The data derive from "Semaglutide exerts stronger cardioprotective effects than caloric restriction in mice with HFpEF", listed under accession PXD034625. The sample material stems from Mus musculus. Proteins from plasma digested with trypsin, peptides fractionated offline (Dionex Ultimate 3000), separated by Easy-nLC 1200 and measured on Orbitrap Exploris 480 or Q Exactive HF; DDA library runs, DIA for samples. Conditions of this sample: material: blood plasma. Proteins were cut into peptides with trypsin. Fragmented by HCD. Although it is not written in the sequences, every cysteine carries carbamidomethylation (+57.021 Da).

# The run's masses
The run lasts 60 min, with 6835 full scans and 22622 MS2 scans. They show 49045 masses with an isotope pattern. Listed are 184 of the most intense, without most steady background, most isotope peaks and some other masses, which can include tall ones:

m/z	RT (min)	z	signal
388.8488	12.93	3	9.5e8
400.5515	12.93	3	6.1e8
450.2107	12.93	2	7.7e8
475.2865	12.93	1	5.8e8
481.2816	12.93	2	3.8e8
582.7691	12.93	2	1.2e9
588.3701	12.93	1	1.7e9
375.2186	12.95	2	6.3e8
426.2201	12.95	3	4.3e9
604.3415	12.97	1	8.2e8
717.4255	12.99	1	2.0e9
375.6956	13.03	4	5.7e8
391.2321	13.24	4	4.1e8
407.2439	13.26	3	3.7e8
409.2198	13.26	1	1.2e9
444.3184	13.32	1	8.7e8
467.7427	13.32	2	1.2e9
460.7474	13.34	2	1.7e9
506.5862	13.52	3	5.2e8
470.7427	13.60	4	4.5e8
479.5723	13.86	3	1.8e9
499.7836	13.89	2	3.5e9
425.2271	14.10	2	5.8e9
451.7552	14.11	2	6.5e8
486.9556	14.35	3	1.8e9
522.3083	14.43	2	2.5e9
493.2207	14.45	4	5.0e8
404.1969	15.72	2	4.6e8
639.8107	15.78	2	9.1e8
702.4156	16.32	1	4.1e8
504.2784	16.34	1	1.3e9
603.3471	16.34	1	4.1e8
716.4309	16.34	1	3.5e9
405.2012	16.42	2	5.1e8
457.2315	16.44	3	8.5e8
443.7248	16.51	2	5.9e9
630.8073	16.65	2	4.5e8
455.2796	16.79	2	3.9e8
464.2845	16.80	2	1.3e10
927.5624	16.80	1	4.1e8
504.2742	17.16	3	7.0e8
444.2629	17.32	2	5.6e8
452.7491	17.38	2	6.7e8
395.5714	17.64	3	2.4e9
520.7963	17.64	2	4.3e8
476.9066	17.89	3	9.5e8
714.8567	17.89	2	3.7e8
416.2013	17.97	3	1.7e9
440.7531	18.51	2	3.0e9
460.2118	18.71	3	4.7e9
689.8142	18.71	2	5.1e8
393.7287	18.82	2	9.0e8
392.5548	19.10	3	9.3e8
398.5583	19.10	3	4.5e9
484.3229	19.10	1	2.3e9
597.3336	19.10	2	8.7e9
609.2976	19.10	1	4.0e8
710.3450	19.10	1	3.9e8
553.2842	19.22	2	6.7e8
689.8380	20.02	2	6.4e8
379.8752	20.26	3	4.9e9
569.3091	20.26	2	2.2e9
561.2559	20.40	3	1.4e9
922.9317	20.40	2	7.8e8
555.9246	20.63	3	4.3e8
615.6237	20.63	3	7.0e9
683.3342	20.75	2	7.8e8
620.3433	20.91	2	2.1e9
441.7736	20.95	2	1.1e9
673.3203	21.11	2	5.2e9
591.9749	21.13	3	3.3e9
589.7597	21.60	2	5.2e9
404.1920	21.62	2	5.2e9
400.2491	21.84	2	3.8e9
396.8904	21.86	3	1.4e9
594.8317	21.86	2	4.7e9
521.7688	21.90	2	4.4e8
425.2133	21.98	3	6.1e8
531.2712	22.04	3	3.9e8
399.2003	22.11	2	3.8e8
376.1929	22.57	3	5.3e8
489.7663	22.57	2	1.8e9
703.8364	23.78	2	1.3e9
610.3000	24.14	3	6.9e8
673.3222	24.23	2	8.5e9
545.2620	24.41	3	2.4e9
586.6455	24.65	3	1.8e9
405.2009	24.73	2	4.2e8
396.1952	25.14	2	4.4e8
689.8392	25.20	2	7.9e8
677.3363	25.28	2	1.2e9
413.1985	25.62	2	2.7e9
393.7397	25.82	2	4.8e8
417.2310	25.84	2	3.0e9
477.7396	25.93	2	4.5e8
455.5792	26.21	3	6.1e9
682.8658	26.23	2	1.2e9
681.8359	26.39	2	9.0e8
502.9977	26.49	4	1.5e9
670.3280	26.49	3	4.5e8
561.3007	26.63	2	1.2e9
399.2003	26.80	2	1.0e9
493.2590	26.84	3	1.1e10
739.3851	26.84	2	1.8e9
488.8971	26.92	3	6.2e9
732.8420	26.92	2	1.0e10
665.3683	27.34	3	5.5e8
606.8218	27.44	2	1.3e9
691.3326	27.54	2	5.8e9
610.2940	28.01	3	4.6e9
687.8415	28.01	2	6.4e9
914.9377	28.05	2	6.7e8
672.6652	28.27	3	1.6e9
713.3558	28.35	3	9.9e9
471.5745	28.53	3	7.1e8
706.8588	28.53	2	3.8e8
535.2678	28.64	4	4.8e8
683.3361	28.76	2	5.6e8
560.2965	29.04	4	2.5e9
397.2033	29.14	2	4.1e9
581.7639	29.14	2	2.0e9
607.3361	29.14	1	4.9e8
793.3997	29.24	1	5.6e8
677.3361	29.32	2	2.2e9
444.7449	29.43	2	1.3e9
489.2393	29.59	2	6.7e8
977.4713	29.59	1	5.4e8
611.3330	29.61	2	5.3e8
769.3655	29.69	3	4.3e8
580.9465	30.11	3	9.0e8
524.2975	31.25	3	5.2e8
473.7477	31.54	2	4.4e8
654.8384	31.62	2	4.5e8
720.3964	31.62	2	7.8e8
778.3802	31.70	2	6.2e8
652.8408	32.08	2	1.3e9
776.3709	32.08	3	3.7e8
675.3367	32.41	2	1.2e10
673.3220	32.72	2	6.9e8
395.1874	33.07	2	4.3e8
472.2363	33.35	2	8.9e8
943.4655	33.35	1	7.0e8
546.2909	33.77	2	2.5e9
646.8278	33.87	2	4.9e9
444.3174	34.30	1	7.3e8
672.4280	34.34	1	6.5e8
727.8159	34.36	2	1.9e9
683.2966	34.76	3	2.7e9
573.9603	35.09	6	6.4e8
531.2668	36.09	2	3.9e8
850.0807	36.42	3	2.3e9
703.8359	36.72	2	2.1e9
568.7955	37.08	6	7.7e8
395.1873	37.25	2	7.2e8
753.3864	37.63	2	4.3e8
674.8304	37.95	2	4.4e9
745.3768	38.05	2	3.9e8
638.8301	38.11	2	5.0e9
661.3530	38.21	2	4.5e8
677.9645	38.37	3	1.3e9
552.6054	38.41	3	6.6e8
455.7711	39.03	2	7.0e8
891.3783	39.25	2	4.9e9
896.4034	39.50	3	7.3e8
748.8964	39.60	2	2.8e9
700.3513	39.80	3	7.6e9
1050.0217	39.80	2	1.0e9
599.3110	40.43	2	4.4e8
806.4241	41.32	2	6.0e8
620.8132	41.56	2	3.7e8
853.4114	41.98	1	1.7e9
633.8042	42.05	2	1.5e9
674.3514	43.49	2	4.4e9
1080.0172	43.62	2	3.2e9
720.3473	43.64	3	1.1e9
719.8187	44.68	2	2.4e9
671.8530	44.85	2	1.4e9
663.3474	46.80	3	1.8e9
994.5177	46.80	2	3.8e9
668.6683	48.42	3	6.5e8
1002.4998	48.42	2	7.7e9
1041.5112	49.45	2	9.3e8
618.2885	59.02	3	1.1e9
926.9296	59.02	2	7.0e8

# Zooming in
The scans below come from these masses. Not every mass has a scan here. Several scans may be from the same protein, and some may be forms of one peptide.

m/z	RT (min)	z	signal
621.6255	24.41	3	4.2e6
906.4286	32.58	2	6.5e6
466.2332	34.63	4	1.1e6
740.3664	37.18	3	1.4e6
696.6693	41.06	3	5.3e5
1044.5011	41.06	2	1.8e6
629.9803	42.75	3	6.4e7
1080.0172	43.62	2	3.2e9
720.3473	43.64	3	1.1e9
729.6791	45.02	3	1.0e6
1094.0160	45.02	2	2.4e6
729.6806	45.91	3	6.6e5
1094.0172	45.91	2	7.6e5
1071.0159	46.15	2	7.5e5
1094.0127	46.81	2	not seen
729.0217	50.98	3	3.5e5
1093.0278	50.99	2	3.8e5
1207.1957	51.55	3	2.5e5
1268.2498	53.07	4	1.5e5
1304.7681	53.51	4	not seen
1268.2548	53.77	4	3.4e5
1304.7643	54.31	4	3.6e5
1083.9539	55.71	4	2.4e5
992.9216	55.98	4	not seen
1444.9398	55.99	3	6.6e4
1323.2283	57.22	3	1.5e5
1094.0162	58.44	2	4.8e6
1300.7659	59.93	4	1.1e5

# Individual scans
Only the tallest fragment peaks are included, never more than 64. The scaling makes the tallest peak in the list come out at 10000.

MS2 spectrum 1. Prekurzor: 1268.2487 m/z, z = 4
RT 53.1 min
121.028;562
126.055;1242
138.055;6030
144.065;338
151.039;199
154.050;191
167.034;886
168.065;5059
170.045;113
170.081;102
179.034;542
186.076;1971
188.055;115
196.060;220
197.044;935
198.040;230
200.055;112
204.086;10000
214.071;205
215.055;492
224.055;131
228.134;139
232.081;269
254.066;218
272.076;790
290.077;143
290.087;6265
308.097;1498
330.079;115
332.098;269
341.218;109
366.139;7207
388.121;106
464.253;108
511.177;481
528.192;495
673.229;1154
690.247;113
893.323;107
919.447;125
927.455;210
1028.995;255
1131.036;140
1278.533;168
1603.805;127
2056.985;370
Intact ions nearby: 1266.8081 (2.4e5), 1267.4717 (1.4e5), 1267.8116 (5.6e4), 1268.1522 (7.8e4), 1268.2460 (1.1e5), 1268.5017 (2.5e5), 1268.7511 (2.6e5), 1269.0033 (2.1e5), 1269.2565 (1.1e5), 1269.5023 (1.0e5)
Marked peaks: 464.253: y4, 228.134: b2 +NL, 341.218: b3 +I, 919.447: b8, 138.055: oxonium HexNAc fragment, 144.065: oxonium HexNAc fragment, 168.065: oxonium HexNAc-2H2O, 186.076: oxonium HexNAc-H2O, 204.086: oxonium HexNAc, 290.087: oxonium NeuGc-H2O, 308.097: oxonium NeuGc, 366.139: oxonium HexHexNAc, 528.192: oxonium Hex2HexNAc, 927.455: Y0²⁺, 1028.995: Y1²⁺, 2056.985: Y1
Best hit: NLINDYVSN[+3216.0751]QTQGM[+15.9949]IK [fairly high]

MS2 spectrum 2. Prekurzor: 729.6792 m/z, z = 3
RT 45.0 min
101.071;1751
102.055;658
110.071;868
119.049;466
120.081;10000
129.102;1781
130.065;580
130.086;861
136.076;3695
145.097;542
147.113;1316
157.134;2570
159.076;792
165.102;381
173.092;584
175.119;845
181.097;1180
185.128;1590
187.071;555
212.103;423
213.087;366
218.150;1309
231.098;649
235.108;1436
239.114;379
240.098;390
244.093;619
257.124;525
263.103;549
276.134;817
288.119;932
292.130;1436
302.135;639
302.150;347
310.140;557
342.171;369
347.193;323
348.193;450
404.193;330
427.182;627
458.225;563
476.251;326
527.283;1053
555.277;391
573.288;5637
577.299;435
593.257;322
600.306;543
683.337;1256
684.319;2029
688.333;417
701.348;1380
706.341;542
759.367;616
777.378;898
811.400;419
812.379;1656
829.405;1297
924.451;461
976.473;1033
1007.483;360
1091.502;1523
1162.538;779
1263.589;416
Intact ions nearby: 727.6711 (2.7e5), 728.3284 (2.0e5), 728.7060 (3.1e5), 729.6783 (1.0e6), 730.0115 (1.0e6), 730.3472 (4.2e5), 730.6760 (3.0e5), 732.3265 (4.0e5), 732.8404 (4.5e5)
Marked peaks: 147.113: y1 +K, 218.150: y2 +A, 347.193: y3 +E, 573.288: y5 +PT[+27.9949], 701.348: y6 +Q, 829.405: y7 +Q, 976.473: y8 +F, 1091.502: y9 +D, 1162.538: y10 +A, 1263.589: y11 +T, 185.128: b2 +AL, 348.193: b3 +Y, 476.251: b4 +Q, 577.299: b5 +T, 706.341: b6 +E, 777.378: b7 +A, 924.451: b8 +F, 129.102: y1-H2O, 130.086: y1-NH3, 458.225: y4-H2O, 555.277: y5-H2O, 683.337: y6-H2O, 684.319: y6-NH3, 342.171: y6-H2O²⁺, 811.400: y7-H2O, 812.379: y7-NH3, 688.333: b6-H2O, 759.367: b7-H2O, 1007.483: b9-H2O, 157.134: a2, 145.097: internal-TA-CO, 159.076: internal-AD-CO, 173.092: internal-TA, 187.071: internal-AD, 213.087: internal-TE-H2O, 231.098: internal-TE, 235.108: internal-DF-CO, 257.124: internal-QQ, 263.103: internal-DF, 276.134: internal-FQ, 288.119: internal-TAD, 292.130: internal-YQ, 302.135: internal-TEA, 404.193: internal-FQQ, 427.182: internal-PT[+27.9949]EA, 101.071: immonium Q, 102.055: immonium E, 120.081: immonium F, 136.076: immonium Y
Best hit: ALYQTEAFTADFQQPT[+27.9949]EAK [fairly high]

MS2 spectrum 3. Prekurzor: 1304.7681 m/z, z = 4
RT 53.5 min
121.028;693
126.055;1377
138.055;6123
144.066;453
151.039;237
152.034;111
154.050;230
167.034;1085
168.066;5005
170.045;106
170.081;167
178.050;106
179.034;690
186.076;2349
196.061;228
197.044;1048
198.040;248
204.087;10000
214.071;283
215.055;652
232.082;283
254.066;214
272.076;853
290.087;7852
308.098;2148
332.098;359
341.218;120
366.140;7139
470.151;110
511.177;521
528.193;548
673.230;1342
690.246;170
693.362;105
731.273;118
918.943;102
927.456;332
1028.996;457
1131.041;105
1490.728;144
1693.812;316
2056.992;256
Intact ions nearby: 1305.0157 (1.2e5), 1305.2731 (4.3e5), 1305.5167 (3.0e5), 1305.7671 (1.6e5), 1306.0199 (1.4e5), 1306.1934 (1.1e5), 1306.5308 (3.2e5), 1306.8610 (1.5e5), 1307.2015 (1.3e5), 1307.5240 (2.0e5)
Marked peaks: nothing assigned
Best hit: unknown

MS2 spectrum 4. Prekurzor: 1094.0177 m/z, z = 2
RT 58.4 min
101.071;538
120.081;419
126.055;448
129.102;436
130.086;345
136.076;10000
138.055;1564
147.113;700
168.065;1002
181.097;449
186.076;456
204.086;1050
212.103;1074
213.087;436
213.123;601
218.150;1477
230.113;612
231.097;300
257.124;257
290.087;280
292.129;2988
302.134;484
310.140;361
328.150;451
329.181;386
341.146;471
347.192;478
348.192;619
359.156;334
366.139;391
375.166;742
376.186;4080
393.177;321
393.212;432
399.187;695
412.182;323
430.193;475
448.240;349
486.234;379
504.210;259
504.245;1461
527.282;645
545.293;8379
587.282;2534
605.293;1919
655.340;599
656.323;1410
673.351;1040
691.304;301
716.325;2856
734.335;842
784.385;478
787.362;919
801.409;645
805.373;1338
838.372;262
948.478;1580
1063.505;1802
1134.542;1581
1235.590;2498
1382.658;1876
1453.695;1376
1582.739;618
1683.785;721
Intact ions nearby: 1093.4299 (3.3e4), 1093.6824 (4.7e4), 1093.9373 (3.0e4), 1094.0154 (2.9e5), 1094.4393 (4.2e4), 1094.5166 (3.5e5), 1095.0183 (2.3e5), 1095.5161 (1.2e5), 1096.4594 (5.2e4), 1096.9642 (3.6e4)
The same neutral mass as scan 2, at another charge, but 13 min later. A modification may sit on another residue here, which would move the fragments between the two sites. The peaks in common include that scan's y1, y2 and y3.
Marked peaks: 147.113: y1 +K, 218.150: y2 +A, 347.192: y3 +E, 448.240: y4 +T, 545.293: y5 +P, 673.351: y6 +Q, 801.409: y7 +Q, 948.478: y8 +F, 1063.505: y9 +D, 1134.542: y10 +A, 1235.590: y11 +T, 1382.658: y12 +F, 1453.695: y13 +A, 1582.739: y14 +E, 1683.785: y15 +T, 213.123: b2 +[+27.9949]-AL, 376.186: b3 +Y, 504.245: b4 +Q, 605.293: b5 +T, 734.335: b6 +E, 805.373: b7 +A, 129.102: y1-H2O, 130.086: y1-NH3, 329.181: y3-H2O, 527.282: y5-H2O, 655.340: y6-H2O, 656.323: y6-NH3, 784.385: y7-NH3, 486.234: b4-H2O, 587.282: b5-H2O, 716.325: b6-H2O, 787.362: b7-H2O, 348.192: a3, 212.103: internal-QT-H2O, 213.087: internal-TE-H2O, 230.113: internal-QT, 231.097: internal-TE, 257.124: internal-QQ, 292.129: internal-YQ, 302.134: internal-TEA, 310.140: internal-PTE-H2O, 328.150: internal-PTE, 341.146: internal-QTE-H2O, 359.156: internal-QTE, 375.166: internal-YQT-H2O, 393.177: internal-YQT, 399.187: internal-PTEA, 430.193: internal-QTEA, 101.071: immonium Q, 120.081: immonium F, 136.076: immonium Y
Best hit: [+27.9949]-ALYQTEAFTADFQQPTEAK [fairly high]

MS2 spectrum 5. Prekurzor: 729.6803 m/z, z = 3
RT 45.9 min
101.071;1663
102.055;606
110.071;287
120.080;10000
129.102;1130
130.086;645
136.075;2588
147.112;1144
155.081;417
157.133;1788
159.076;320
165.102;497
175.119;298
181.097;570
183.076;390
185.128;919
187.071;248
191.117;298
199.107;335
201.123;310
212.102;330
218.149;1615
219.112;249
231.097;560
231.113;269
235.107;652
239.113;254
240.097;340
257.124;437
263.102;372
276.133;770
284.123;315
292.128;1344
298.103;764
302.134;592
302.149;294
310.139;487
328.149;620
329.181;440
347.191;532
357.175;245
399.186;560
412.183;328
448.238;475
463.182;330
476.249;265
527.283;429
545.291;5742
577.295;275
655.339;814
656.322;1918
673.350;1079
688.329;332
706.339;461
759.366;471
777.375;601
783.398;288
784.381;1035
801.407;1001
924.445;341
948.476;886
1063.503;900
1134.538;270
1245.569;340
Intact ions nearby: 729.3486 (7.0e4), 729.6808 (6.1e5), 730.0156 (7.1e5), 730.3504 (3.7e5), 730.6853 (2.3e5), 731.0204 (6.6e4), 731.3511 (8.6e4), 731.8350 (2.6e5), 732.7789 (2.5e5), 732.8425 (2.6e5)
The same neutral mass as scan 4, at another charge, but 13 min earlier. A modification may sit on another residue here, which would move the fragments between the two sites. The peaks in common include scan 4's y3, y4, y5, y6, y7, y8, y9 and y10.
Marked peaks: 147.112: y1 +K, 218.149: y2 +A, 347.191: y3 +E, 448.238: y4 +T, 545.291: y5 +P, 673.350: y6 +Q, 801.407: y7 +Q, 948.476: y8 +F, 1063.503: y9 +D, 1134.538: y10 +A, 185.128: b2 +AL, 476.249: b4 +YQ, 577.295: b5 +T, 706.339: b6 +E, 777.375: b7 +A, 924.445: b8 +F, 129.102: y1-H2O, 130.086: y1-NH3, 201.123: y2-NH3, 329.181: y3-H2O, 527.283: y5-H2O, 655.339: y6-H2O, 656.322: y6-NH3, 783.398: y7-H2O, 784.381: y7-NH3, 1245.569: y11-H2O, 688.329: b6-H2O, 759.366: b7-H2O, 157.133: a2, 159.076: internal-AD-CO, 181.097: internal-PT-H2O, 187.071: internal-AD, 191.117: internal-AF-CO, 199.107: internal-PT, 219.112: internal-AF, 231.097: internal-TE, 235.107: internal-DF-CO, 257.124: internal-QQ, 263.102: internal-DF, 276.133: internal-FQ, 284.123: internal-TEA-H2O, 292.128: internal-YQ, 302.134: internal-TEA, 310.139: internal-PTE-H2O, 328.149: internal-PTE, 399.186: internal-PTEA, 463.182: internal-FT[+27.9949]AD, 101.071: immonium Q, 102.055: immonium E, 120.080: immonium F, 136.075: immonium Y
Best hit: ALYQTEAFT[+27.9949]ADFQQPTEAK [fairly high]

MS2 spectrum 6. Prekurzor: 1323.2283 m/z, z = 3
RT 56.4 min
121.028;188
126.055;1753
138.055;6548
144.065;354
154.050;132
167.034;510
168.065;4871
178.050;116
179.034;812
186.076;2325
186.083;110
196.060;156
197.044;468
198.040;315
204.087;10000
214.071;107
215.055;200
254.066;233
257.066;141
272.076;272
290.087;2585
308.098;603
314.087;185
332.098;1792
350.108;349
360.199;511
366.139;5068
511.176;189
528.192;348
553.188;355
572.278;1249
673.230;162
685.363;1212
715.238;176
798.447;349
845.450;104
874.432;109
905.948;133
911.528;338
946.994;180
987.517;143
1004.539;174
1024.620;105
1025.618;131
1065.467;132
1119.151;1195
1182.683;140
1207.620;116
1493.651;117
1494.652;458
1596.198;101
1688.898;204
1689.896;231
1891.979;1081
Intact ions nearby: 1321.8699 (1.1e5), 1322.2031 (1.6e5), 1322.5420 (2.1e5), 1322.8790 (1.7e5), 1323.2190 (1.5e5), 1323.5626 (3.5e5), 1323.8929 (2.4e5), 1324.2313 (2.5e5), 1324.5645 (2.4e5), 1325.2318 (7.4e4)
Marked peaks: 360.199: y3 +QGR, 572.278: y5 +PD, 685.363: y6 +L, 798.447: y7 +I, 911.528: y8 +L, 1024.620: y9 +L, 1182.683: y11 +SA, 1004.539: b10, 874.432: b9-NH3, 987.517: b10-NH3, 138.055: oxonium HexNAc fragment, 144.065: oxonium HexNAc fragment, 168.065: oxonium HexNAc-2H2O, 186.076: oxonium HexNAc-H2O, 204.087: oxonium HexNAc, 290.087: oxonium NeuGc-H2O, 308.098: oxonium NeuGc, 366.139: oxonium HexHexNAc, 528.192: oxonium Hex2HexNAc, 1688.898: Y0, 1891.979: Y1, 1025.618: y9 isotope, 1689.896: Y0 isotope
Best hit: YTGN[+2277.7888]ASALLILPDQGR picked at isotope +1 [fairly high]

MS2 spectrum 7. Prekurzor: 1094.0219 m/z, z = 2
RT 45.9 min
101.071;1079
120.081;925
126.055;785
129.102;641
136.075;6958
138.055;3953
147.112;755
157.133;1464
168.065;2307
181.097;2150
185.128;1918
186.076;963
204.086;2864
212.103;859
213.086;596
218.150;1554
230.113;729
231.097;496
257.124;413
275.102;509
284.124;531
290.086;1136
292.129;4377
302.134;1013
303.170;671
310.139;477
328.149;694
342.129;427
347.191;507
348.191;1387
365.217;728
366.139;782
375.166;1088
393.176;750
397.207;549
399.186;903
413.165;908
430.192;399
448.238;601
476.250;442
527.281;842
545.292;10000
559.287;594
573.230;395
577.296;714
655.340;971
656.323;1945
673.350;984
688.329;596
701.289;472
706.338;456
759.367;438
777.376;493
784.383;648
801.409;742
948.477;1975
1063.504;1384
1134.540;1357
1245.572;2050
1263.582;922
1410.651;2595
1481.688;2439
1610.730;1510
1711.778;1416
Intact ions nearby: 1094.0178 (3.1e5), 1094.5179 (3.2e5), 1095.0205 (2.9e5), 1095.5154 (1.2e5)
Same precursor as scan 4, but 13 min earlier. A modification may sit on another residue here, which would move the fragments between the two sites. Shared peaks include that scan's y3, y4, y5, y6, y7, y8, y9 and y10.
Marked peaks: 147.112: y1 +K, 218.150: y2 +A, 347.191: y3 +E, 448.238: y4 +T, 545.292: y5 +P, 673.350: y6 +Q, 801.409: y7 +Q, 948.477: y8 +F, 1063.504: y9 +D, 1134.540: y10 +A, 1263.582: y11 +T[+27.9949], 1410.651: y12 +F, 1481.688: y13 +A, 1610.730: y14 +E, 1711.778: y15 +T, 185.128: b2 +AL, 348.191: b3 +Y, 476.250: b4 +Q, 577.296: b5 +T, 706.338: b6 +E, 777.376: b7 +A, 129.102: y1-H2O, 527.281: y5-H2O, 655.340: y6-H2O, 656.323: y6-NH3, 784.383: y7-NH3, 1245.572: y11-H2O, 559.287: b5-H2O, 688.329: b6-H2O, 759.367: b7-H2O, 157.133: a2, 212.103: internal-QT-H2O, 213.086: internal-TE-H2O, 230.113: internal-QT, 231.097: internal-TE, 257.124: internal-QQ, 284.124: internal-TEA-H2O, 292.129: internal-YQ, 302.134: internal-TEA, 310.139: internal-PTE-H2O, 328.149: internal-PTE, 375.166: internal-YQT-H2O, 393.176: internal-YQT, 399.186: internal-PTEA, 430.192: internal-QTEA, 101.071: immonium Q, 120.081: immonium F, 136.075: immonium Y
Best hit: ALYQTEAFT[+27.9949]ADFQQPTEAK [fairly high]

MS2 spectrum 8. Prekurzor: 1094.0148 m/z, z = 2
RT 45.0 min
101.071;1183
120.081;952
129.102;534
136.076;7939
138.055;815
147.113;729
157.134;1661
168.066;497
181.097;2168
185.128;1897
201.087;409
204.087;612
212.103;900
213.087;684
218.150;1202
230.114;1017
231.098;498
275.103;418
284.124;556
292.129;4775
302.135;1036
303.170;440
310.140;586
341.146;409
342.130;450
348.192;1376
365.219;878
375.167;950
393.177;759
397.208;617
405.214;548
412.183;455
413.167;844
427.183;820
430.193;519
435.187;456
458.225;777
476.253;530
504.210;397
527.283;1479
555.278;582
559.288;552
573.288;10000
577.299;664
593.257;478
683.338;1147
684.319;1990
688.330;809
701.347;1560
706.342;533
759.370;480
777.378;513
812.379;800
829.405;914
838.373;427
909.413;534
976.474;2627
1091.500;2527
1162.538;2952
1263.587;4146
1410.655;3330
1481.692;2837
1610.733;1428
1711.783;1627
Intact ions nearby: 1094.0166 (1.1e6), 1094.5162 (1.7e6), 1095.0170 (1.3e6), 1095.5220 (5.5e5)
The same neutral mass as scan 2, in a different charge state and at about the same time. Recurring here: that scan's y2, y5, y6, y7, y8, y9, y10 and y11.
Marked peaks: 147.113: y1 +K, 218.150: y2 +A, 573.288: y5 +PT[+27.9949]E, 701.347: y6 +Q, 829.405: y7 +Q, 976.474: y8 +F, 1091.500: y9 +D, 1162.538: y10 +A, 1263.587: y11 +T, 1410.655: y12 +F, 1481.692: y13 +A, 1610.733: y14 +E, 185.128: b2 +AL, 348.192: b3 +Y, 476.253: b4 +Q, 577.299: b5 +T, 706.342: b6 +E, 777.378: b7 +A, 1711.783: b15, 129.102: y1-H2O, 458.225: y4-H2O, 555.278: y5-H2O, 683.338: y6-H2O, 684.319: y6-NH3, 812.379: y7-NH3, 559.288: b5-H2O, 688.330: b6-H2O, 759.370: b7-H2O, 157.134: a2, 201.087: internal-EA, 212.103: internal-QT-H2O, 213.087: internal-TE-H2O, 230.114: internal-QT, 231.098: internal-TE, 284.124: internal-TEA-H2O, 292.129: internal-YQ, 302.135: internal-TEA, 375.167: internal-YQT-H2O, 393.177: internal-YQT, 405.214: internal-LYQ, 427.183: internal-PT[+27.9949]EA, 430.193: internal-QTEA, 435.187: internal-FTAD, 101.071: immonium Q, 120.081: immonium F, 136.076: immonium Y
Best hit: ALYQTEAFTADFQQPT[+27.9949]EAK [fairly high]

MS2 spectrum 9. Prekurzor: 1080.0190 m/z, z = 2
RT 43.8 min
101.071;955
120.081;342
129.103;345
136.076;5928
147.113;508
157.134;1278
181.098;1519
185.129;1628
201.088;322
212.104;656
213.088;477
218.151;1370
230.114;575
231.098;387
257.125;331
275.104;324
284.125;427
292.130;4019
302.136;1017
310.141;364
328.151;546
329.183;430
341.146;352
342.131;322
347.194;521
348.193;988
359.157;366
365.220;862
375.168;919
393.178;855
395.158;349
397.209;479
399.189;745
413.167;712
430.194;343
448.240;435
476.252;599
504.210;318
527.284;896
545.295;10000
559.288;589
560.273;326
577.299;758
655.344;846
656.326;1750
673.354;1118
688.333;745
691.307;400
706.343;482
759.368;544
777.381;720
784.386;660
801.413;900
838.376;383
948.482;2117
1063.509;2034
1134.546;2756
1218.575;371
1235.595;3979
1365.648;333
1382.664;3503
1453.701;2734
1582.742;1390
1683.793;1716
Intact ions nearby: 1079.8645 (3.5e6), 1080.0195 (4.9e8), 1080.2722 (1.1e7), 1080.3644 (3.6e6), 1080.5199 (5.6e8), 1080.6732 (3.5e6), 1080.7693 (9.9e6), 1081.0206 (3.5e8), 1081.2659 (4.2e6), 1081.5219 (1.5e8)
Compared with scan 8, this peptide measures about 27.99 Da lighter. The peaks in common include that scan's b2, b3, b4, b5, b6, b7, y1 and y2. Shifted by that mass: scan 8's y5 to 545.295, y6 to 673.354, y7 to 801.413, y8 to 948.482, y9 to 1063.509.
Marked peaks: 147.113: y1 +K, 218.151: y2 +A, 347.194: y3 +E, 448.240: y4 +T, 545.295: y5 +P, 673.354: y6 +Q, 801.413: y7 +Q, 948.482: y8 +F, 1063.509: y9 +D, 1134.546: y10 +A, 1235.595: y11 +T, 1382.664: y12 +F, 1453.701: y13 +A, 1582.742: y14 +E, 1683.793: y15 +T, 185.129: b2 +AL, 348.193: b3 +Y, 476.252: b4 +Q, 577.299: b5 +T, 706.343: b6 +E, 777.381: b7 +A, 129.103: y1-H2O, 329.183: y3-H2O, 527.284: y5-H2O, 655.344: y6-H2O, 656.326: y6-NH3, 784.386: y7-NH3, 1218.575: y11-NH3, 1365.648: y12-NH3, 559.288: b5-H2O, 560.273: b5-NH3, 688.333: b6-H2O, 759.368: b7-H2O, 157.134: a2, 201.088: internal-EA, 212.104: internal-QT-H2O, 213.088: internal-TE-H2O, 230.114: internal-QT, 231.098: internal-TE, 257.125: internal-QQ, 284.125: internal-TEA-H2O, 292.130: internal-YQ, 302.136: internal-TEA, 310.141: internal-PTE-H2O, 328.151: internal-PTE, 341.146: internal-QTE-H2O, 359.157: internal-QTE, 375.168: internal-YQT-H2O, 393.178: internal-YQT, 399.189: internal-PTEA, 430.194: internal-QTEA, 101.071: immonium Q, 120.081: immonium F, 136.076: immonium Y
Best hit: ALYQTEAFTADFQQPTEAK [high]

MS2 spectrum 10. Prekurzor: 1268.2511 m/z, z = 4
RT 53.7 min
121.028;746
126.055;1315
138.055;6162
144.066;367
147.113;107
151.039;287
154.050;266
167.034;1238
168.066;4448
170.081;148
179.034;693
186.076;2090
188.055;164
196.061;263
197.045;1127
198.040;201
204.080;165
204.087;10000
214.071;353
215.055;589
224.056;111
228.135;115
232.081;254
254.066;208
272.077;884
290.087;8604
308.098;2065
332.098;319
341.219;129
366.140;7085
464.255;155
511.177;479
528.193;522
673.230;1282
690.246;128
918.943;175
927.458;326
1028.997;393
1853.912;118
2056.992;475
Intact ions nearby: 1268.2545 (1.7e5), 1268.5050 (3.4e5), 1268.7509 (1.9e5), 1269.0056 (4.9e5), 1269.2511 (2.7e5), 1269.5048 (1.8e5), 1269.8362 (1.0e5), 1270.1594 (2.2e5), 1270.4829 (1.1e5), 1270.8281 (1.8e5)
Marked peaks: 147.113: y1 +K, 464.255: y4 +GM[+15.9949]I, 228.135: b2 +NL, 341.219: b3 +I, 138.055: oxonium HexNAc fragment, 144.066: oxonium HexNAc fragment, 168.066: oxonium HexNAc-2H2O, 186.076: oxonium HexNAc-H2O, 204.087: oxonium HexNAc, 290.087: oxonium NeuGc-H2O, 308.098: oxonium NeuGc, 366.140: oxonium HexHexNAc, 528.193: oxonium Hex2HexNAc, 927.458: Y0²⁺, 1028.997: Y1²⁺, 1853.912: Y0, 2056.992: Y1
Best hit: NLINDYVSN[+3216.0751]QTQGM[+15.9949]IK [fairly high]

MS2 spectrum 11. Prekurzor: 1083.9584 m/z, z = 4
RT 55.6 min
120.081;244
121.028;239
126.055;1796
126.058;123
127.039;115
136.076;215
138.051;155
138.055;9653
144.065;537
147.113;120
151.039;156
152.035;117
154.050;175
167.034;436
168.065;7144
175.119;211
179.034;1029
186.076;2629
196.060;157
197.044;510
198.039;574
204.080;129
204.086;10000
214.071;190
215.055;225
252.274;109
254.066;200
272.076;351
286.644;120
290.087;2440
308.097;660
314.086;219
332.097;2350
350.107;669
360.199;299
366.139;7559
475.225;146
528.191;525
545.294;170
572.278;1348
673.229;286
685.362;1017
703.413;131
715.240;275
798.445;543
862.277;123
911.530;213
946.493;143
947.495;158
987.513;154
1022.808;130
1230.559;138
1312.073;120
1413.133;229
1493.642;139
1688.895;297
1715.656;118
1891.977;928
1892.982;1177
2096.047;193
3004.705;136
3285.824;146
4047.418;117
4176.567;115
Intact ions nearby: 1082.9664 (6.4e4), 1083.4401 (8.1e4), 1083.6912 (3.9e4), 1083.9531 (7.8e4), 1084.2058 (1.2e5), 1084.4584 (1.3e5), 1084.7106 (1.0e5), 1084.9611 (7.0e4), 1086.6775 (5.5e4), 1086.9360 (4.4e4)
Marked peaks: 175.119: y1 +R, 360.199: y3 +QG, 475.225: y4 +D, 572.278: y5 +P, 286.644: y5²⁺, 685.362: y6 +L, 798.445: y7 +I, 911.530: y8 +L, 987.513: b10-NH3, 138.055: oxonium HexNAc fragment, 144.065: oxonium HexNAc fragment, 168.065: oxonium HexNAc-2H2O, 186.076: oxonium HexNAc-H2O, 204.086: oxonium HexNAc, 290.087: oxonium NeuGc-H2O, 308.097: oxonium NeuGc, 366.139: oxonium HexHexNAc, 528.191: oxonium Hex2HexNAc, 946.493: Y1²⁺, 1688.895: Y0, 1891.977: Y1, 136.076: immonium Y, 1892.982: Y1 isotope
Best hit: YTGN[+2642.9210]ASALLILPDQGR picked at isotope +1 [fairly high]

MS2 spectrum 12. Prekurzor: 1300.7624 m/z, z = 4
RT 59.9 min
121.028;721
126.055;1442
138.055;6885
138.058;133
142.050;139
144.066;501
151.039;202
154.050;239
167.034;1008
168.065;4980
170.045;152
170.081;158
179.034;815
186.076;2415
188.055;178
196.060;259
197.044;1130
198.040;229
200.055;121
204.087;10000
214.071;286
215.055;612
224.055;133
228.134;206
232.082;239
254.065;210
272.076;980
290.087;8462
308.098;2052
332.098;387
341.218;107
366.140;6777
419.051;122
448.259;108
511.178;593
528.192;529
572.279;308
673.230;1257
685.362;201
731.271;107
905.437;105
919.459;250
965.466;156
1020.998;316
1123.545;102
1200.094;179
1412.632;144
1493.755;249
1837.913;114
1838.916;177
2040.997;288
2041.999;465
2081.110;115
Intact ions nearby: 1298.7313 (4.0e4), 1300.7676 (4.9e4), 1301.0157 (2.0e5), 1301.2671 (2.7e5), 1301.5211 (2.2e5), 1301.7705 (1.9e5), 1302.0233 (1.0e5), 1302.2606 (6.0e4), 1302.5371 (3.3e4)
Marked peaks: 448.259: y4, 228.134: b2 +NL, 341.218: b3 +I, 919.459: b8, 138.055: oxonium HexNAc fragment, 144.066: oxonium HexNAc fragment, 168.065: oxonium HexNAc-2H2O, 186.076: oxonium HexNAc-H2O, 204.087: oxonium HexNAc, 290.087: oxonium NeuGc-H2O, 308.098: oxonium NeuGc, 366.140: oxonium HexHexNAc, 528.192: oxonium Hex2HexNAc, 1020.998: Y1²⁺, 1837.913: Y0, 2040.997: Y1, 1838.916: Y0 isotope, 2041.999: Y1 isotope
Best hit: NLINDYVSNQTQGMIK with an N-glycan of about 3362 Da, composition not settled [fairly high]

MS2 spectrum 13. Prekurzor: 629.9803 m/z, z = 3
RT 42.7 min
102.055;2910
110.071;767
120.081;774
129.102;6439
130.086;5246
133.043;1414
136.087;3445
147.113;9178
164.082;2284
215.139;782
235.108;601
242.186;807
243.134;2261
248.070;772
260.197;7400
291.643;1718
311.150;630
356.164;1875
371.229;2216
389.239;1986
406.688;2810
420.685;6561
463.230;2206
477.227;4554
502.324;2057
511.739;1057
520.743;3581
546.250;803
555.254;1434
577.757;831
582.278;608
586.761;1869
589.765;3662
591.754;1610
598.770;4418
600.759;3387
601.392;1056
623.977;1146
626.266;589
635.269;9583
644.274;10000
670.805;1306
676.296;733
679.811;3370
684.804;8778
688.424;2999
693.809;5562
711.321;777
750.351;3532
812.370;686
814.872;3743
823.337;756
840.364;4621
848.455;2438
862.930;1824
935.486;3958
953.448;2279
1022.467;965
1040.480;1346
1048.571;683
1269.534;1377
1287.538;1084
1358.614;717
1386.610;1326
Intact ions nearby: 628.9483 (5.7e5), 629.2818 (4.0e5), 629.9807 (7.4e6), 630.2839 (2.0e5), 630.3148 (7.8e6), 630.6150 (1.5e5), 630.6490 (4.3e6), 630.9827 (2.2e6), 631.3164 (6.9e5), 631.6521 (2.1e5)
Marked peaks: 147.113: y1 +K, 260.197: y2 +L, 389.239: y3 +E, 502.324: y4 +L, 601.392: y5 +V, 688.424: y6 +S, 848.455: y7 +C, 935.486: y8 +S, 1048.571: y9 +L, 862.930: y14²⁺, 164.082: b1 +[+26.0157]-H, 311.150: b2 +F, 582.278: b4 +RD, 291.643: b4²⁺, 711.321: b5 +E, 356.164: b5²⁺, 840.364: b6 +E, 420.685: b6²⁺, 953.448: b7 +L, 477.227: b7²⁺, 1040.480: b8 +S, 520.743: b8²⁺, 600.759: b9²⁺ +C, 1287.538: b10 +S, 644.274: b10²⁺, 1386.610: b11 +V, 693.809: b11²⁺, 750.351: b12²⁺ +L, 814.872: b13²⁺ +E, 129.102: y1-H2O, 130.086: y1-NH3, 242.186: y2-H2O, 371.229: y3-H2O, 823.337: b6-NH3, 1022.467: b8-H2O, 511.739: b8-H2O²⁺, 591.754: b9-H2O²⁺, 1269.534: b10-H2O, 635.269: b10-H2O²⁺, 684.804: b11-H2O²⁺, 136.087: a1, 812.370: a6, 1358.614: a11, 623.977: precursor-H2O³⁺, 215.139: internal-EL-CO, 243.134: internal-EL, 248.070: internal-SC, 102.055: immonium E, 110.071: immonium H, 120.081: immonium F, 133.043: immonium C(cam)
Best hit: [+26.0157]-HFRDEELSCSVLELK [fairly high]

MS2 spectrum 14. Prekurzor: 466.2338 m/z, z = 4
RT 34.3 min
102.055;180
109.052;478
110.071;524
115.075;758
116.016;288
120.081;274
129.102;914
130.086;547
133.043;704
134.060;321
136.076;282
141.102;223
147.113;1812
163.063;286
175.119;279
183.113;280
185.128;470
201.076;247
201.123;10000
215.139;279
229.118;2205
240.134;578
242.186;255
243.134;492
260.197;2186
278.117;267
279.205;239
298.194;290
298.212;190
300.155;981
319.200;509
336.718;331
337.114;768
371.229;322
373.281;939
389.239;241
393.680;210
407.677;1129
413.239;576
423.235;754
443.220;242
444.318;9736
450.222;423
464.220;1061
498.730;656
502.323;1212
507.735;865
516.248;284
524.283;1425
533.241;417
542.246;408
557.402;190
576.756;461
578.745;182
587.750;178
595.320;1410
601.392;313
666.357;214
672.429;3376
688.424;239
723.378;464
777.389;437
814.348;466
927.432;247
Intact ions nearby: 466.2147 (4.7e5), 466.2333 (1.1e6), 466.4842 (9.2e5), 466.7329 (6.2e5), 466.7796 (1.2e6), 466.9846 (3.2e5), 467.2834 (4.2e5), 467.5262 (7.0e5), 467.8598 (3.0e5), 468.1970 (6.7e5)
Compared with scan 13, the neutral mass is about 26.01 Da lighter. Shared peaks include scan 13's y1, y2, y3, y4, y5 and y6. Shifted by that mass, divided by the ion's charge: that scan's b6 to 814.348, b6²⁺ to 407.677, b7 to 927.432, b7²⁺ to 464.220, b8²⁺ to 507.735.
Marked peaks: 147.113: y1 +K, 260.197: y2 +L, 389.239: y3 +E, 502.323: y4 +L, 601.392: y5 +V, 688.424: y6 +S, 814.348: b6, 407.677: b6²⁺, 927.432: b7 +L, 464.220: b7²⁺, 507.735: b8²⁺ +S, 587.750: b9²⁺ +C, 129.102: y1-H2O, 130.086: y1-NH3, 242.186: y2-H2O, 371.229: y3-H2O, 498.730: b8-H2O²⁺, 578.745: b9-H2O²⁺, 413.239: a3, 102.055: immonium E, 110.071: immonium H, 120.081: immonium F, 133.043: immonium C(cam)
Best hit: HFRDEELSCSVLELK [high]

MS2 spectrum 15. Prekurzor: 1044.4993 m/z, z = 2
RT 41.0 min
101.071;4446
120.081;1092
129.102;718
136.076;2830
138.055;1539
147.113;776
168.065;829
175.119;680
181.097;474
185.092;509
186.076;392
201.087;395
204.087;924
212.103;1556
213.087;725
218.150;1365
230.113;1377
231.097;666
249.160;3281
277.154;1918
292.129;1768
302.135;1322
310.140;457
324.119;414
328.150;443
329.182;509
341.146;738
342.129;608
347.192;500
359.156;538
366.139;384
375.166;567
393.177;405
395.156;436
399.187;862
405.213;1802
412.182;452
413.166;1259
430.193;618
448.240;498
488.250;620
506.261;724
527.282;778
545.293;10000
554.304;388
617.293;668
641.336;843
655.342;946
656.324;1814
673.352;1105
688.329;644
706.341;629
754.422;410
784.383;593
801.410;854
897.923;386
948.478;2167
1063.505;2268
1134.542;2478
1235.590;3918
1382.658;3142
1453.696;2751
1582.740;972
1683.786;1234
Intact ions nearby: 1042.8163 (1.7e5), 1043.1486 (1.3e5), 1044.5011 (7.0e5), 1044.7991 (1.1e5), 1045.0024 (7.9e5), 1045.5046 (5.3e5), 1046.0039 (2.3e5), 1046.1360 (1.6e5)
Relative to scan 9, the neutral mass is about 71.04 Da lighter. The peaks in common include scan 9's y8, y9, y10, y11, y12, y13, y14 and y15. Shifted by that mass: that scan's b3 to 277.154 (b2 here), b4 to 405.213 (b3 here), b5 to 506.261 (b4 here), b7 to 706.341 (b6 here).
Marked peaks: 147.113: y1 +K, 218.150: y2 +A, 347.192: y3 +E, 448.240: y4 +T, 545.293: y5 +P, 673.352: y6 +Q, 801.410: y7 +Q, 948.478: y8 +F, 1063.505: y9 +D, 1134.542: y10 +A, 1235.590: y11 +T, 1382.658: y12 +F, 1453.696: y13 +A, 1582.740: y14 +E, 1683.786: y15 +T, 277.154: b2 +LY, 405.213: b3 +Q, 506.261: b4 +T, 706.341: b6 +EA, 129.102: y1-H2O, 329.182: y3-H2O, 527.282: y5-H2O, 655.342: y6-H2O, 656.324: y6-NH3, 784.383: y7-NH3, 488.250: b4-H2O, 617.293: b5-H2O, 688.329: b6-H2O, 249.160: a2, 201.087: internal-EA, 212.103: internal-QT-H2O, 213.087: internal-TE-H2O, 230.113: internal-QT, 231.097: internal-TE, 292.129: internal-YQ, 302.135: internal-TEA, 310.140: internal-PTE-H2O, 328.150: internal-PTE, 341.146: internal-QTE-H2O, 359.156: internal-QTE, 375.166: internal-YQT-H2O, 393.177: internal-YQT, 399.187: internal-PTEA, 430.193: internal-QTEA, 101.071: immonium Q, 120.081: immonium F, 136.076: immonium Y
Best hit: LYQTEAFTADFQQPTEAK [high]

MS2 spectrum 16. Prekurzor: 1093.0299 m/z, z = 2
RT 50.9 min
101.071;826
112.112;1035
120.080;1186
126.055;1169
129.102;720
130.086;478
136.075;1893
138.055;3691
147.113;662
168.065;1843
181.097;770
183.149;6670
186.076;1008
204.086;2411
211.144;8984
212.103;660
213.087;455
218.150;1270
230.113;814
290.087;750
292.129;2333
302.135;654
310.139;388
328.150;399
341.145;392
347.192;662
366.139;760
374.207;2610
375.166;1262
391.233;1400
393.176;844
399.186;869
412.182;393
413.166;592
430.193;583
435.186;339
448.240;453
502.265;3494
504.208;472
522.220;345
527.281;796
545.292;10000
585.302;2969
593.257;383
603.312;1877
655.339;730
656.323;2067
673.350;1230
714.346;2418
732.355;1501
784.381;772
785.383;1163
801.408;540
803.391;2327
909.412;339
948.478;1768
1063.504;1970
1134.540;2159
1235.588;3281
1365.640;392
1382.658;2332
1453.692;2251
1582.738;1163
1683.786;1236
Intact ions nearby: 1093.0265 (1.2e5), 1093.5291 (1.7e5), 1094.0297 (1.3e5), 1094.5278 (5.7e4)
Against scan 9, this peptide measures about 26.02 Da heavier. The peaks in common include that scan's y8, y9, y10, y11, y12, y13, y14 and y15. Shifted by that mass: scan 9's b2 to 211.144, b3 to 374.207, b4 to 502.265, b5 to 603.312, b6 to 732.355.
Marked peaks: 147.113: y1 +K, 218.150: y2 +A, 347.192: y3 +E, 448.240: y4 +T, 545.292: y5 +P, 673.350: y6 +Q, 801.408: y7 +Q, 948.478: y8 +F, 1063.504: y9 +D, 1134.540: y10 +A, 1235.588: y11 +T, 1382.658: y12 +F, 1453.692: y13 +A, 1582.738: y14 +E, 1683.786: y15 +T, 211.144: b2 +[+26.0157]-AL, 374.207: b3 +Y, 502.265: b4 +Q, 603.312: b5 +T, 732.355: b6 +E, 803.391: b7 +A, 129.102: y1-H2O, 130.086: y1-NH3, 527.281: y5-H2O, 655.339: y6-H2O, 656.323: y6-NH3, 784.381: y7-NH3, 1365.640: y12-NH3, 585.302: b5-H2O, 714.346: b6-H2O, 785.383: b7-H2O, 183.149: a2, 212.103: internal-QT-H2O, 230.113: internal-QT, 292.129: internal-YQ, 302.135: internal-TEA, 310.139: internal-PTE-H2O, 328.150: internal-PTE, 375.166: internal-YQT-H2O, 393.176: internal-YQT, 399.186: internal-PTEA, 430.193: internal-QTEA, 435.186: internal-FTAD, 522.220: internal-YQTE, 101.071: immonium Q, 120.080: immonium F, 136.075: immonium Y
Best hit: [+26.0157]-ALYQTEAFTADFQQPTEAK [fairly high]

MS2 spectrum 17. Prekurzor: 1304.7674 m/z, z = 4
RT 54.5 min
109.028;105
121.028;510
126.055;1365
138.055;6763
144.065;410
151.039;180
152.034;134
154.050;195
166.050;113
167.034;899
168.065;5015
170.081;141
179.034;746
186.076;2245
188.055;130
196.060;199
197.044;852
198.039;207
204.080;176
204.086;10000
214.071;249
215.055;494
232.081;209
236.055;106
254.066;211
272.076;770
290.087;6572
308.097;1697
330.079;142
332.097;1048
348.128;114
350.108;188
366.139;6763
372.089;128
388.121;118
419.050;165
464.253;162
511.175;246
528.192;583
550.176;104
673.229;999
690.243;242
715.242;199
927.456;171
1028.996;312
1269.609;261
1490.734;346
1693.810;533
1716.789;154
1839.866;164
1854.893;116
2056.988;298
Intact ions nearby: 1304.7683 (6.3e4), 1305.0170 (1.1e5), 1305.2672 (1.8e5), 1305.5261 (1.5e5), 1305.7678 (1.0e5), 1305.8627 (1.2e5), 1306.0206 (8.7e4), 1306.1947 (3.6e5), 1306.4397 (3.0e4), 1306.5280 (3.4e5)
Marked peaks: nothing assigned
Best hit: no confident match

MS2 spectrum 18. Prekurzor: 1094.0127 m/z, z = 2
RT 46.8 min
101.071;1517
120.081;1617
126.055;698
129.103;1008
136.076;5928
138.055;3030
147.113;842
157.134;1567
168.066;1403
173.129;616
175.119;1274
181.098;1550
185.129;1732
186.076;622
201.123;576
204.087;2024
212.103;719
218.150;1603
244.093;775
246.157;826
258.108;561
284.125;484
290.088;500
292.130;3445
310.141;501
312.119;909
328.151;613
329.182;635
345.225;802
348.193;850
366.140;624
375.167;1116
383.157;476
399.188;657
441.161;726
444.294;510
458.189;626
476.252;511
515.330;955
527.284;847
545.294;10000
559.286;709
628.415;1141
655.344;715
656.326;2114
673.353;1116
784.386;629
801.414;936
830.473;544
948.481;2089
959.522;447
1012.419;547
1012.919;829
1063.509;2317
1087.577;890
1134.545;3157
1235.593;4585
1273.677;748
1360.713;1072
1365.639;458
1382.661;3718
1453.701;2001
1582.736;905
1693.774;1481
The same precursor as scan 8, but 2 min later. A modification may sit on another residue here, which would move the fragments between the two sites. The peaks in common include scan 8's b2, b3, b4, y1 and y2.
Marked peaks: 147.113: y1 +K, 218.150: y2 +A, 545.294: y5 +PTE, 673.353: y6 +Q, 801.414: y7 +Q, 948.481: y8 +F, 1063.509: y9 +D, 1134.545: y10 +A, 1235.593: y11 +T, 1382.661: y12 +F, 1453.701: y13 +A, 1582.736: y14 +E, 185.129: b2 +AL, 348.193: b3 +Y, 476.252: b4 +Q, 129.103: y1-H2O, 201.123: y2-NH3, 329.182: y3-H2O, 527.284: y5-H2O, 655.344: y6-H2O, 656.326: y6-NH3, 784.386: y7-NH3, 1365.639: y12-NH3, 1693.774: y15-H2O, 157.134: a2, 258.108: internal-QT[+27.9949], 292.130: internal-YQ, 310.141: internal-PTE-H2O, 328.151: internal-PTE, 399.188: internal-PTEA, 458.189: internal-QT[+27.9949]EA, 101.071: immonium Q, 120.081: immonium F, 136.076: immonium Y
Best hit: ALYQT[+27.9949]EAFTADFQQPTEAK [fairly high]

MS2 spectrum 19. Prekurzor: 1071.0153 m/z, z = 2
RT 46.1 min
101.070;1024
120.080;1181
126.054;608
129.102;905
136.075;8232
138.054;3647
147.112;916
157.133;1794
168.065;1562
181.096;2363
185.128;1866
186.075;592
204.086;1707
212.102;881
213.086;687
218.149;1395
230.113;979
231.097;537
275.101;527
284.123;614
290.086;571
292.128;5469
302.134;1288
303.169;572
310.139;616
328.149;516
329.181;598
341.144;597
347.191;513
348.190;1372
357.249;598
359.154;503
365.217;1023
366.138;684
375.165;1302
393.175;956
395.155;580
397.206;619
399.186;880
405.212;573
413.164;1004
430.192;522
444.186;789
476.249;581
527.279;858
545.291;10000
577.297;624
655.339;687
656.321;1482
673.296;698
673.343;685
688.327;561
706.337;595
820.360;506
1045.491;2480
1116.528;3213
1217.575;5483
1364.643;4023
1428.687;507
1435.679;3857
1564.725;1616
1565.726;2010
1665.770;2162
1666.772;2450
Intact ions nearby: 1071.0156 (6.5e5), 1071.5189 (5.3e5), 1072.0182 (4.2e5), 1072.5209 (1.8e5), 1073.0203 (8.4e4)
Relative to scan 9, the neutral mass is about 18.01 Da lighter. The peaks in common include that scan's b4, b5, b6, y1, y2, y3, y5 and y6. Moved by the same mass: that scan's y9 to 1045.491, y10 to 1116.528, y11 to 1217.575, y12 to 1364.643, y13 to 1435.679.
Marked peaks: 147.112: y1 +K, 218.149: y2 +A, 347.191: y3 +E, 545.291: y5 +PT, 673.343: y6 +Q, 1045.491: y9 +D[-18.0106]FQ, 1116.528: y10 +A, 1217.575: y11 +T, 1364.643: y12 +F, 1435.679: y13 +A, 1564.725: y14 +E, 1665.770: y15 +T, 185.128: b2 +AL, 348.190: b3 +Y, 476.249: b4 +Q, 577.297: b5 +T, 706.337: b6 +E, 129.102: y1-H2O, 329.181: y3-H2O, 527.279: y5-H2O, 655.339: y6-H2O, 656.321: y6-NH3, 688.327: b6-H2O, 157.133: a2, 212.102: internal-QT-H2O, 213.086: internal-TE-H2O, 230.113: internal-QT, 231.097: internal-TE, 284.123: internal-TEA-H2O, 292.128: internal-YQ, 302.134: internal-TEA, 310.139: internal-PTE-H2O, 328.149: internal-PTE, 341.144: internal-QTE-H2O, 359.154: internal-QTE, 375.165: internal-YQT-H2O, 393.175: internal-YQT, 399.186: internal-PTEA, 405.212: internal-LYQ, 430.192: internal-QTEA, 444.186: internal-AD[-18.0106]FQ, 101.070: immonium Q, 120.080: immonium F, 136.075: immonium Y, 1565.726: y14 isotope, 1666.772: y15 isotope
Best hit: ALYQTEAFTAD[-18.0106]FQQPTEAK [fairly high]

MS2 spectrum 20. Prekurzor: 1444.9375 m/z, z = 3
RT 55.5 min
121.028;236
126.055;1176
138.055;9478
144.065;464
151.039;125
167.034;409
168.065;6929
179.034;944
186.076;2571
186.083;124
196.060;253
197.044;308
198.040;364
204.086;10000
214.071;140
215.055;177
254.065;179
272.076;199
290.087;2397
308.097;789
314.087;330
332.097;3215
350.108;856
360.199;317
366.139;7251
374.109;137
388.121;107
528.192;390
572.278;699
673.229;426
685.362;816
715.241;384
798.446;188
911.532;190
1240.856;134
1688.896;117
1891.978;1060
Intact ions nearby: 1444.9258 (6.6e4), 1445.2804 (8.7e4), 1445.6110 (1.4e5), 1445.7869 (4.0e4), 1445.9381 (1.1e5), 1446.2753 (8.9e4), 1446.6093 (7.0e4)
Marked peaks: 360.199: y3 +QGR, 572.278: y5 +PD, 685.362: y6 +L, 798.446: y7 +I, 911.532: y8 +L, 138.055: oxonium HexNAc fragment, 144.065: oxonium HexNAc fragment, 168.065: oxonium HexNAc-2H2O, 186.076: oxonium HexNAc-H2O, 204.086: oxonium HexNAc, 290.087: oxonium NeuGc-H2O, 308.097: oxonium NeuGc, 366.139: oxonium HexHexNAc, 528.192: oxonium Hex2HexNAc, 1688.896: Y0, 1891.978: Y1
Best hit: YTGN[+2642.9210]ASALLILPDQGR picked at isotope +1 [fairly high]

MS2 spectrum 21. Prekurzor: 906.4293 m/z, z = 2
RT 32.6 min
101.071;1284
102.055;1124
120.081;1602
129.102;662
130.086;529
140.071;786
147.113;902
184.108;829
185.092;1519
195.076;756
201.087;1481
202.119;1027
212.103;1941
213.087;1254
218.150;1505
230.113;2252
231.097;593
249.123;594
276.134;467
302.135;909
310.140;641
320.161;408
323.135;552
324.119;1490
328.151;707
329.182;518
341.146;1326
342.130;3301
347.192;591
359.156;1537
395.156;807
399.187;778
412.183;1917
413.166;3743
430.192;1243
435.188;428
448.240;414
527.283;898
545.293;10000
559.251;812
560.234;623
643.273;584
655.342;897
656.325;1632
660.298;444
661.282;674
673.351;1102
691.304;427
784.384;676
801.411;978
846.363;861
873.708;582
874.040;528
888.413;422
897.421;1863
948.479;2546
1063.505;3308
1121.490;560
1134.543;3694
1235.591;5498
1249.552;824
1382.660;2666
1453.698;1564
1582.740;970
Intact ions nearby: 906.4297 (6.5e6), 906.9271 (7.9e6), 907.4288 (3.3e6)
Relative to scan 15, this peptide measures about 276.14 Da lighter. Recurring here: that scan's y7, y8, y9, y10, y11, y12, y13 and y14. Moved by the same mass: scan 15's b4 to 230.113 (b2 here), b6 to 430.192 (b4 here).
Marked peaks: 147.113: y1 +K, 218.150: y2 +A, 347.192: y3 +E, 448.240: y4 +T, 545.293: y5 +P, 673.351: y6 +Q, 801.411: y7 +Q, 948.479: y8 +F, 1063.505: y9 +D, 1134.543: y10 +A, 1235.591: y11 +T, 1382.660: y12 +F, 1453.698: y13 +A, 1582.740: y14 +E, 230.113: b2 +QT, 359.156: b3 +E, 430.192: b4 +A, 129.102: y1-H2O, 130.086: y1-NH3, 329.182: y3-H2O, 527.283: y5-H2O, 655.342: y6-H2O, 656.325: y6-NH3, 784.384: y7-NH3, 212.103: b2-H2O, 213.087: b2-NH3, 341.146: b3-H2O, 342.130: b3-NH3, 412.183: b4-H2O, 413.166: b4-NH3, 559.251: b5-H2O, 560.234: b5-NH3, 660.298: b6-H2O, 661.282: b6-NH3, 846.363: b8-H2O, 1121.490: b10-H2O, 1249.552: b11-H2O, 101.071: a1, 202.119: a2, 897.421: precursor-H2O²⁺, 201.087: internal-EA, 231.097: internal-TE, 249.123: internal-FT, 276.134: internal-FQ, 302.135: internal-TEA, 310.140: internal-PTE-H2O, 320.161: internal-AFT, 328.151: internal-PTE, 399.187: internal-PTEA, 435.188: internal-FTAD, 102.055: immonium E, 120.081: immonium F
Best hit: QTEAFTADFQQPTEAK [high]

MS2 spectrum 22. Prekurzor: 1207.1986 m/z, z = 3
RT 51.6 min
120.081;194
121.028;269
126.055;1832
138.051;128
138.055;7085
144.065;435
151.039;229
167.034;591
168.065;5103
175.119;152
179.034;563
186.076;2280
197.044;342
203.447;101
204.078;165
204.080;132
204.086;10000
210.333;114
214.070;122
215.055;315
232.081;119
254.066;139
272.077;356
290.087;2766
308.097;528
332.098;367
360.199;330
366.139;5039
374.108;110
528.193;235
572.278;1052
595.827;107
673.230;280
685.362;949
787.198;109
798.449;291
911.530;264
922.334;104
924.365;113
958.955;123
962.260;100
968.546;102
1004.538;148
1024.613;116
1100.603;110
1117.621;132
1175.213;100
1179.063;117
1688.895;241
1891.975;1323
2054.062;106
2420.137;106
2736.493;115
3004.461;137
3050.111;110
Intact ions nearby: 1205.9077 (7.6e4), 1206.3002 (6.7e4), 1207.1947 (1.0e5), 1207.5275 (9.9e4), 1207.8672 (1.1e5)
Marked peaks: 175.119: y1 +R, 360.199: y3 +QG, 572.278: y5 +PD, 685.362: y6 +L, 798.449: y7 +I, 911.530: y8 +L, 1024.613: y9 +L, 1004.538: b10, 1117.621: b11 +L, 1100.603: b11-NH3, 138.055: oxonium HexNAc fragment, 144.065: oxonium HexNAc fragment, 168.065: oxonium HexNAc-2H2O, 186.076: oxonium HexNAc-H2O, 204.086: oxonium HexNAc, 290.087: oxonium NeuGc-H2O, 308.097: oxonium NeuGc, 366.139: oxonium HexHexNAc, 528.193: oxonium Hex2HexNAc, 1688.895: Y0, 1891.975: Y1
Best hit: YTGN[+1929.6719]ASALLILPDQGR picked at isotope +1 [fairly high]

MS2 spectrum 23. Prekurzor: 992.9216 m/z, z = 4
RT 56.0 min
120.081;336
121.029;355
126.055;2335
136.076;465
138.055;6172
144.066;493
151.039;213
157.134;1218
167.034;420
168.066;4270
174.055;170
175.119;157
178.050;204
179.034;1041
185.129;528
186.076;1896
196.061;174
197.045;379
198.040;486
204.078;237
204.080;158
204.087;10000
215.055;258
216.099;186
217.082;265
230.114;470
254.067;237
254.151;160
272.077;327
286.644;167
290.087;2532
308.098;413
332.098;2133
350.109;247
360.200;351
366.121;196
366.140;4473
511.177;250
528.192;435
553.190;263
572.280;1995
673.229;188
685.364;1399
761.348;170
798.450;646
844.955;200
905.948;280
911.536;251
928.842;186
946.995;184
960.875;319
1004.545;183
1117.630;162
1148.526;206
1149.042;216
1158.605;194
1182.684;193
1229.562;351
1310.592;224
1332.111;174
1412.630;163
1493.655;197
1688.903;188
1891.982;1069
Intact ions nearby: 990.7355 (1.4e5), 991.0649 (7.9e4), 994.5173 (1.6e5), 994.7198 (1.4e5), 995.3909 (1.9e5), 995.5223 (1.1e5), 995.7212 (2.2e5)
Marked peaks: 175.119: y1 +R, 360.200: y3 +QG, 572.280: y5 +PD, 286.644: y5²⁺, 685.364: y6 +L, 798.450: y7 +I, 911.536: y8 +L, 1182.684: y11 +SAL, 1004.545: b10, 1117.630: b11 +L, 761.348: b8-NH3, 138.055: oxonium HexNAc fragment, 144.066: oxonium HexNAc fragment, 168.066: oxonium HexNAc-2H2O, 186.076: oxonium HexNAc-H2O, 204.087: oxonium HexNAc, 290.087: oxonium NeuGc-H2O, 308.098: oxonium NeuGc, 366.140: oxonium HexHexNAc, 528.192: oxonium Hex2HexNAc, 844.955: Y0²⁺, 1688.903: Y0, 1891.982: Y1, 157.134: internal-AL-CO, 185.129: internal-AL, 230.114: internal-ASA, 136.076: immonium Y
Best hit: YTGN[+2277.7888]ASALLILPDQGR picked at isotope +2 [fairly high]

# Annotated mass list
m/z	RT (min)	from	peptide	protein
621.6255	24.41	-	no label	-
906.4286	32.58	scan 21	QTEAFTADFQQPTEAK	Serpina3k
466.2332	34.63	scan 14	HFRDEELSCSVLELK	Serpina3k (or a close relative)
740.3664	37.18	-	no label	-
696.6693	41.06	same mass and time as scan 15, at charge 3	LYQTEAFTADFQQPTEAK	Serpina3k
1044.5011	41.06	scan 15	LYQTEAFTADFQQPTEAK	Serpina3k
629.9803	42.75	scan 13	[+26.0157]-HFRDEELSCSVLELK	Serpina3k (or a close relative)
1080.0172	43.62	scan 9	ALYQTEAFTADFQQPTEAK	Serpina3k
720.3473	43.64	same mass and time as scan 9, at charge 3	ALYQTEAFTADFQQPTEAK	Serpina3k
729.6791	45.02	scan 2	ALYQTEAFTADFQQPT[+27.9949]EAK	Serpina3k
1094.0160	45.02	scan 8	ALYQTEAFTADFQQPT[+27.9949]EAK	Serpina3k
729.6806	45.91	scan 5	ALYQTEAFT[+27.9949]ADFQQPTEAK	Serpina3k
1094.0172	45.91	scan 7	ALYQTEAFT[+27.9949]ADFQQPTEAK	Serpina3k
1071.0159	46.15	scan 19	ALYQTEAFTAD[-18.0106]FQQPTEAK	Serpina3k
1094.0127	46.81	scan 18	ALYQT[+27.9949]EAFTADFQQPTEAK	Serpina3k
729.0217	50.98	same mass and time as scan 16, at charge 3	[+26.0157]-ALYQTEAFTADFQQPTEAK	Serpina3k
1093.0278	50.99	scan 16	[+26.0157]-ALYQTEAFTADFQQPTEAK	Serpina3k
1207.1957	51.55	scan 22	YTGN[+1929.6719]ASALLILPDQGR picked at isotope +1	Serpina3k
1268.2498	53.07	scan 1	NLINDYVSN[+3216.0751]QTQGM[+15.9949]IK	Serpina3k
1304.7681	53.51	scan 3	no label	-
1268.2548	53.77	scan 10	NLINDYVSN[+3216.0751]QTQGM[+15.9949]IK	Serpina3k
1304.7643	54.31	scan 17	no label	-
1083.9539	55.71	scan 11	YTGN[+2642.9210]ASALLILPDQGR picked at isotope +1	Serpina3k
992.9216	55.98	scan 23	YTGN[+2277.7888]ASALLILPDQGR picked at isotope +2	Serpina3k
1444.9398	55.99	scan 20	YTGN[+2642.9210]ASALLILPDQGR picked at isotope +1	Serpina3k
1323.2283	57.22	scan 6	YTGN[+2277.7888]ASALLILPDQGR picked at isotope +1	Serpina3k
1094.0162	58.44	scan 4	[+27.9949]-ALYQTEAFTADFQQPTEAK	Serpina3k
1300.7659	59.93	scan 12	NLINDYVSNQTQGMIK with an N-glycan of about 3362 Da, composition not settled	Serpina3k

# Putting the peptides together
- Scans 1, 2, 4, 5, 6, 7, 8, 9, 10, 11, 12, 13, 14, 15, 16, 18, 19, 20, 21, 22 and 23: 6 peptides of Serine (or cysteine) peptidase inhibitor, clade A, member 3K (Serpina3k, A0A0R4J0I1). These scans cover residues 158-192 and 252-282 of its 418 residues. 1 of the peptides could also come from a close relative.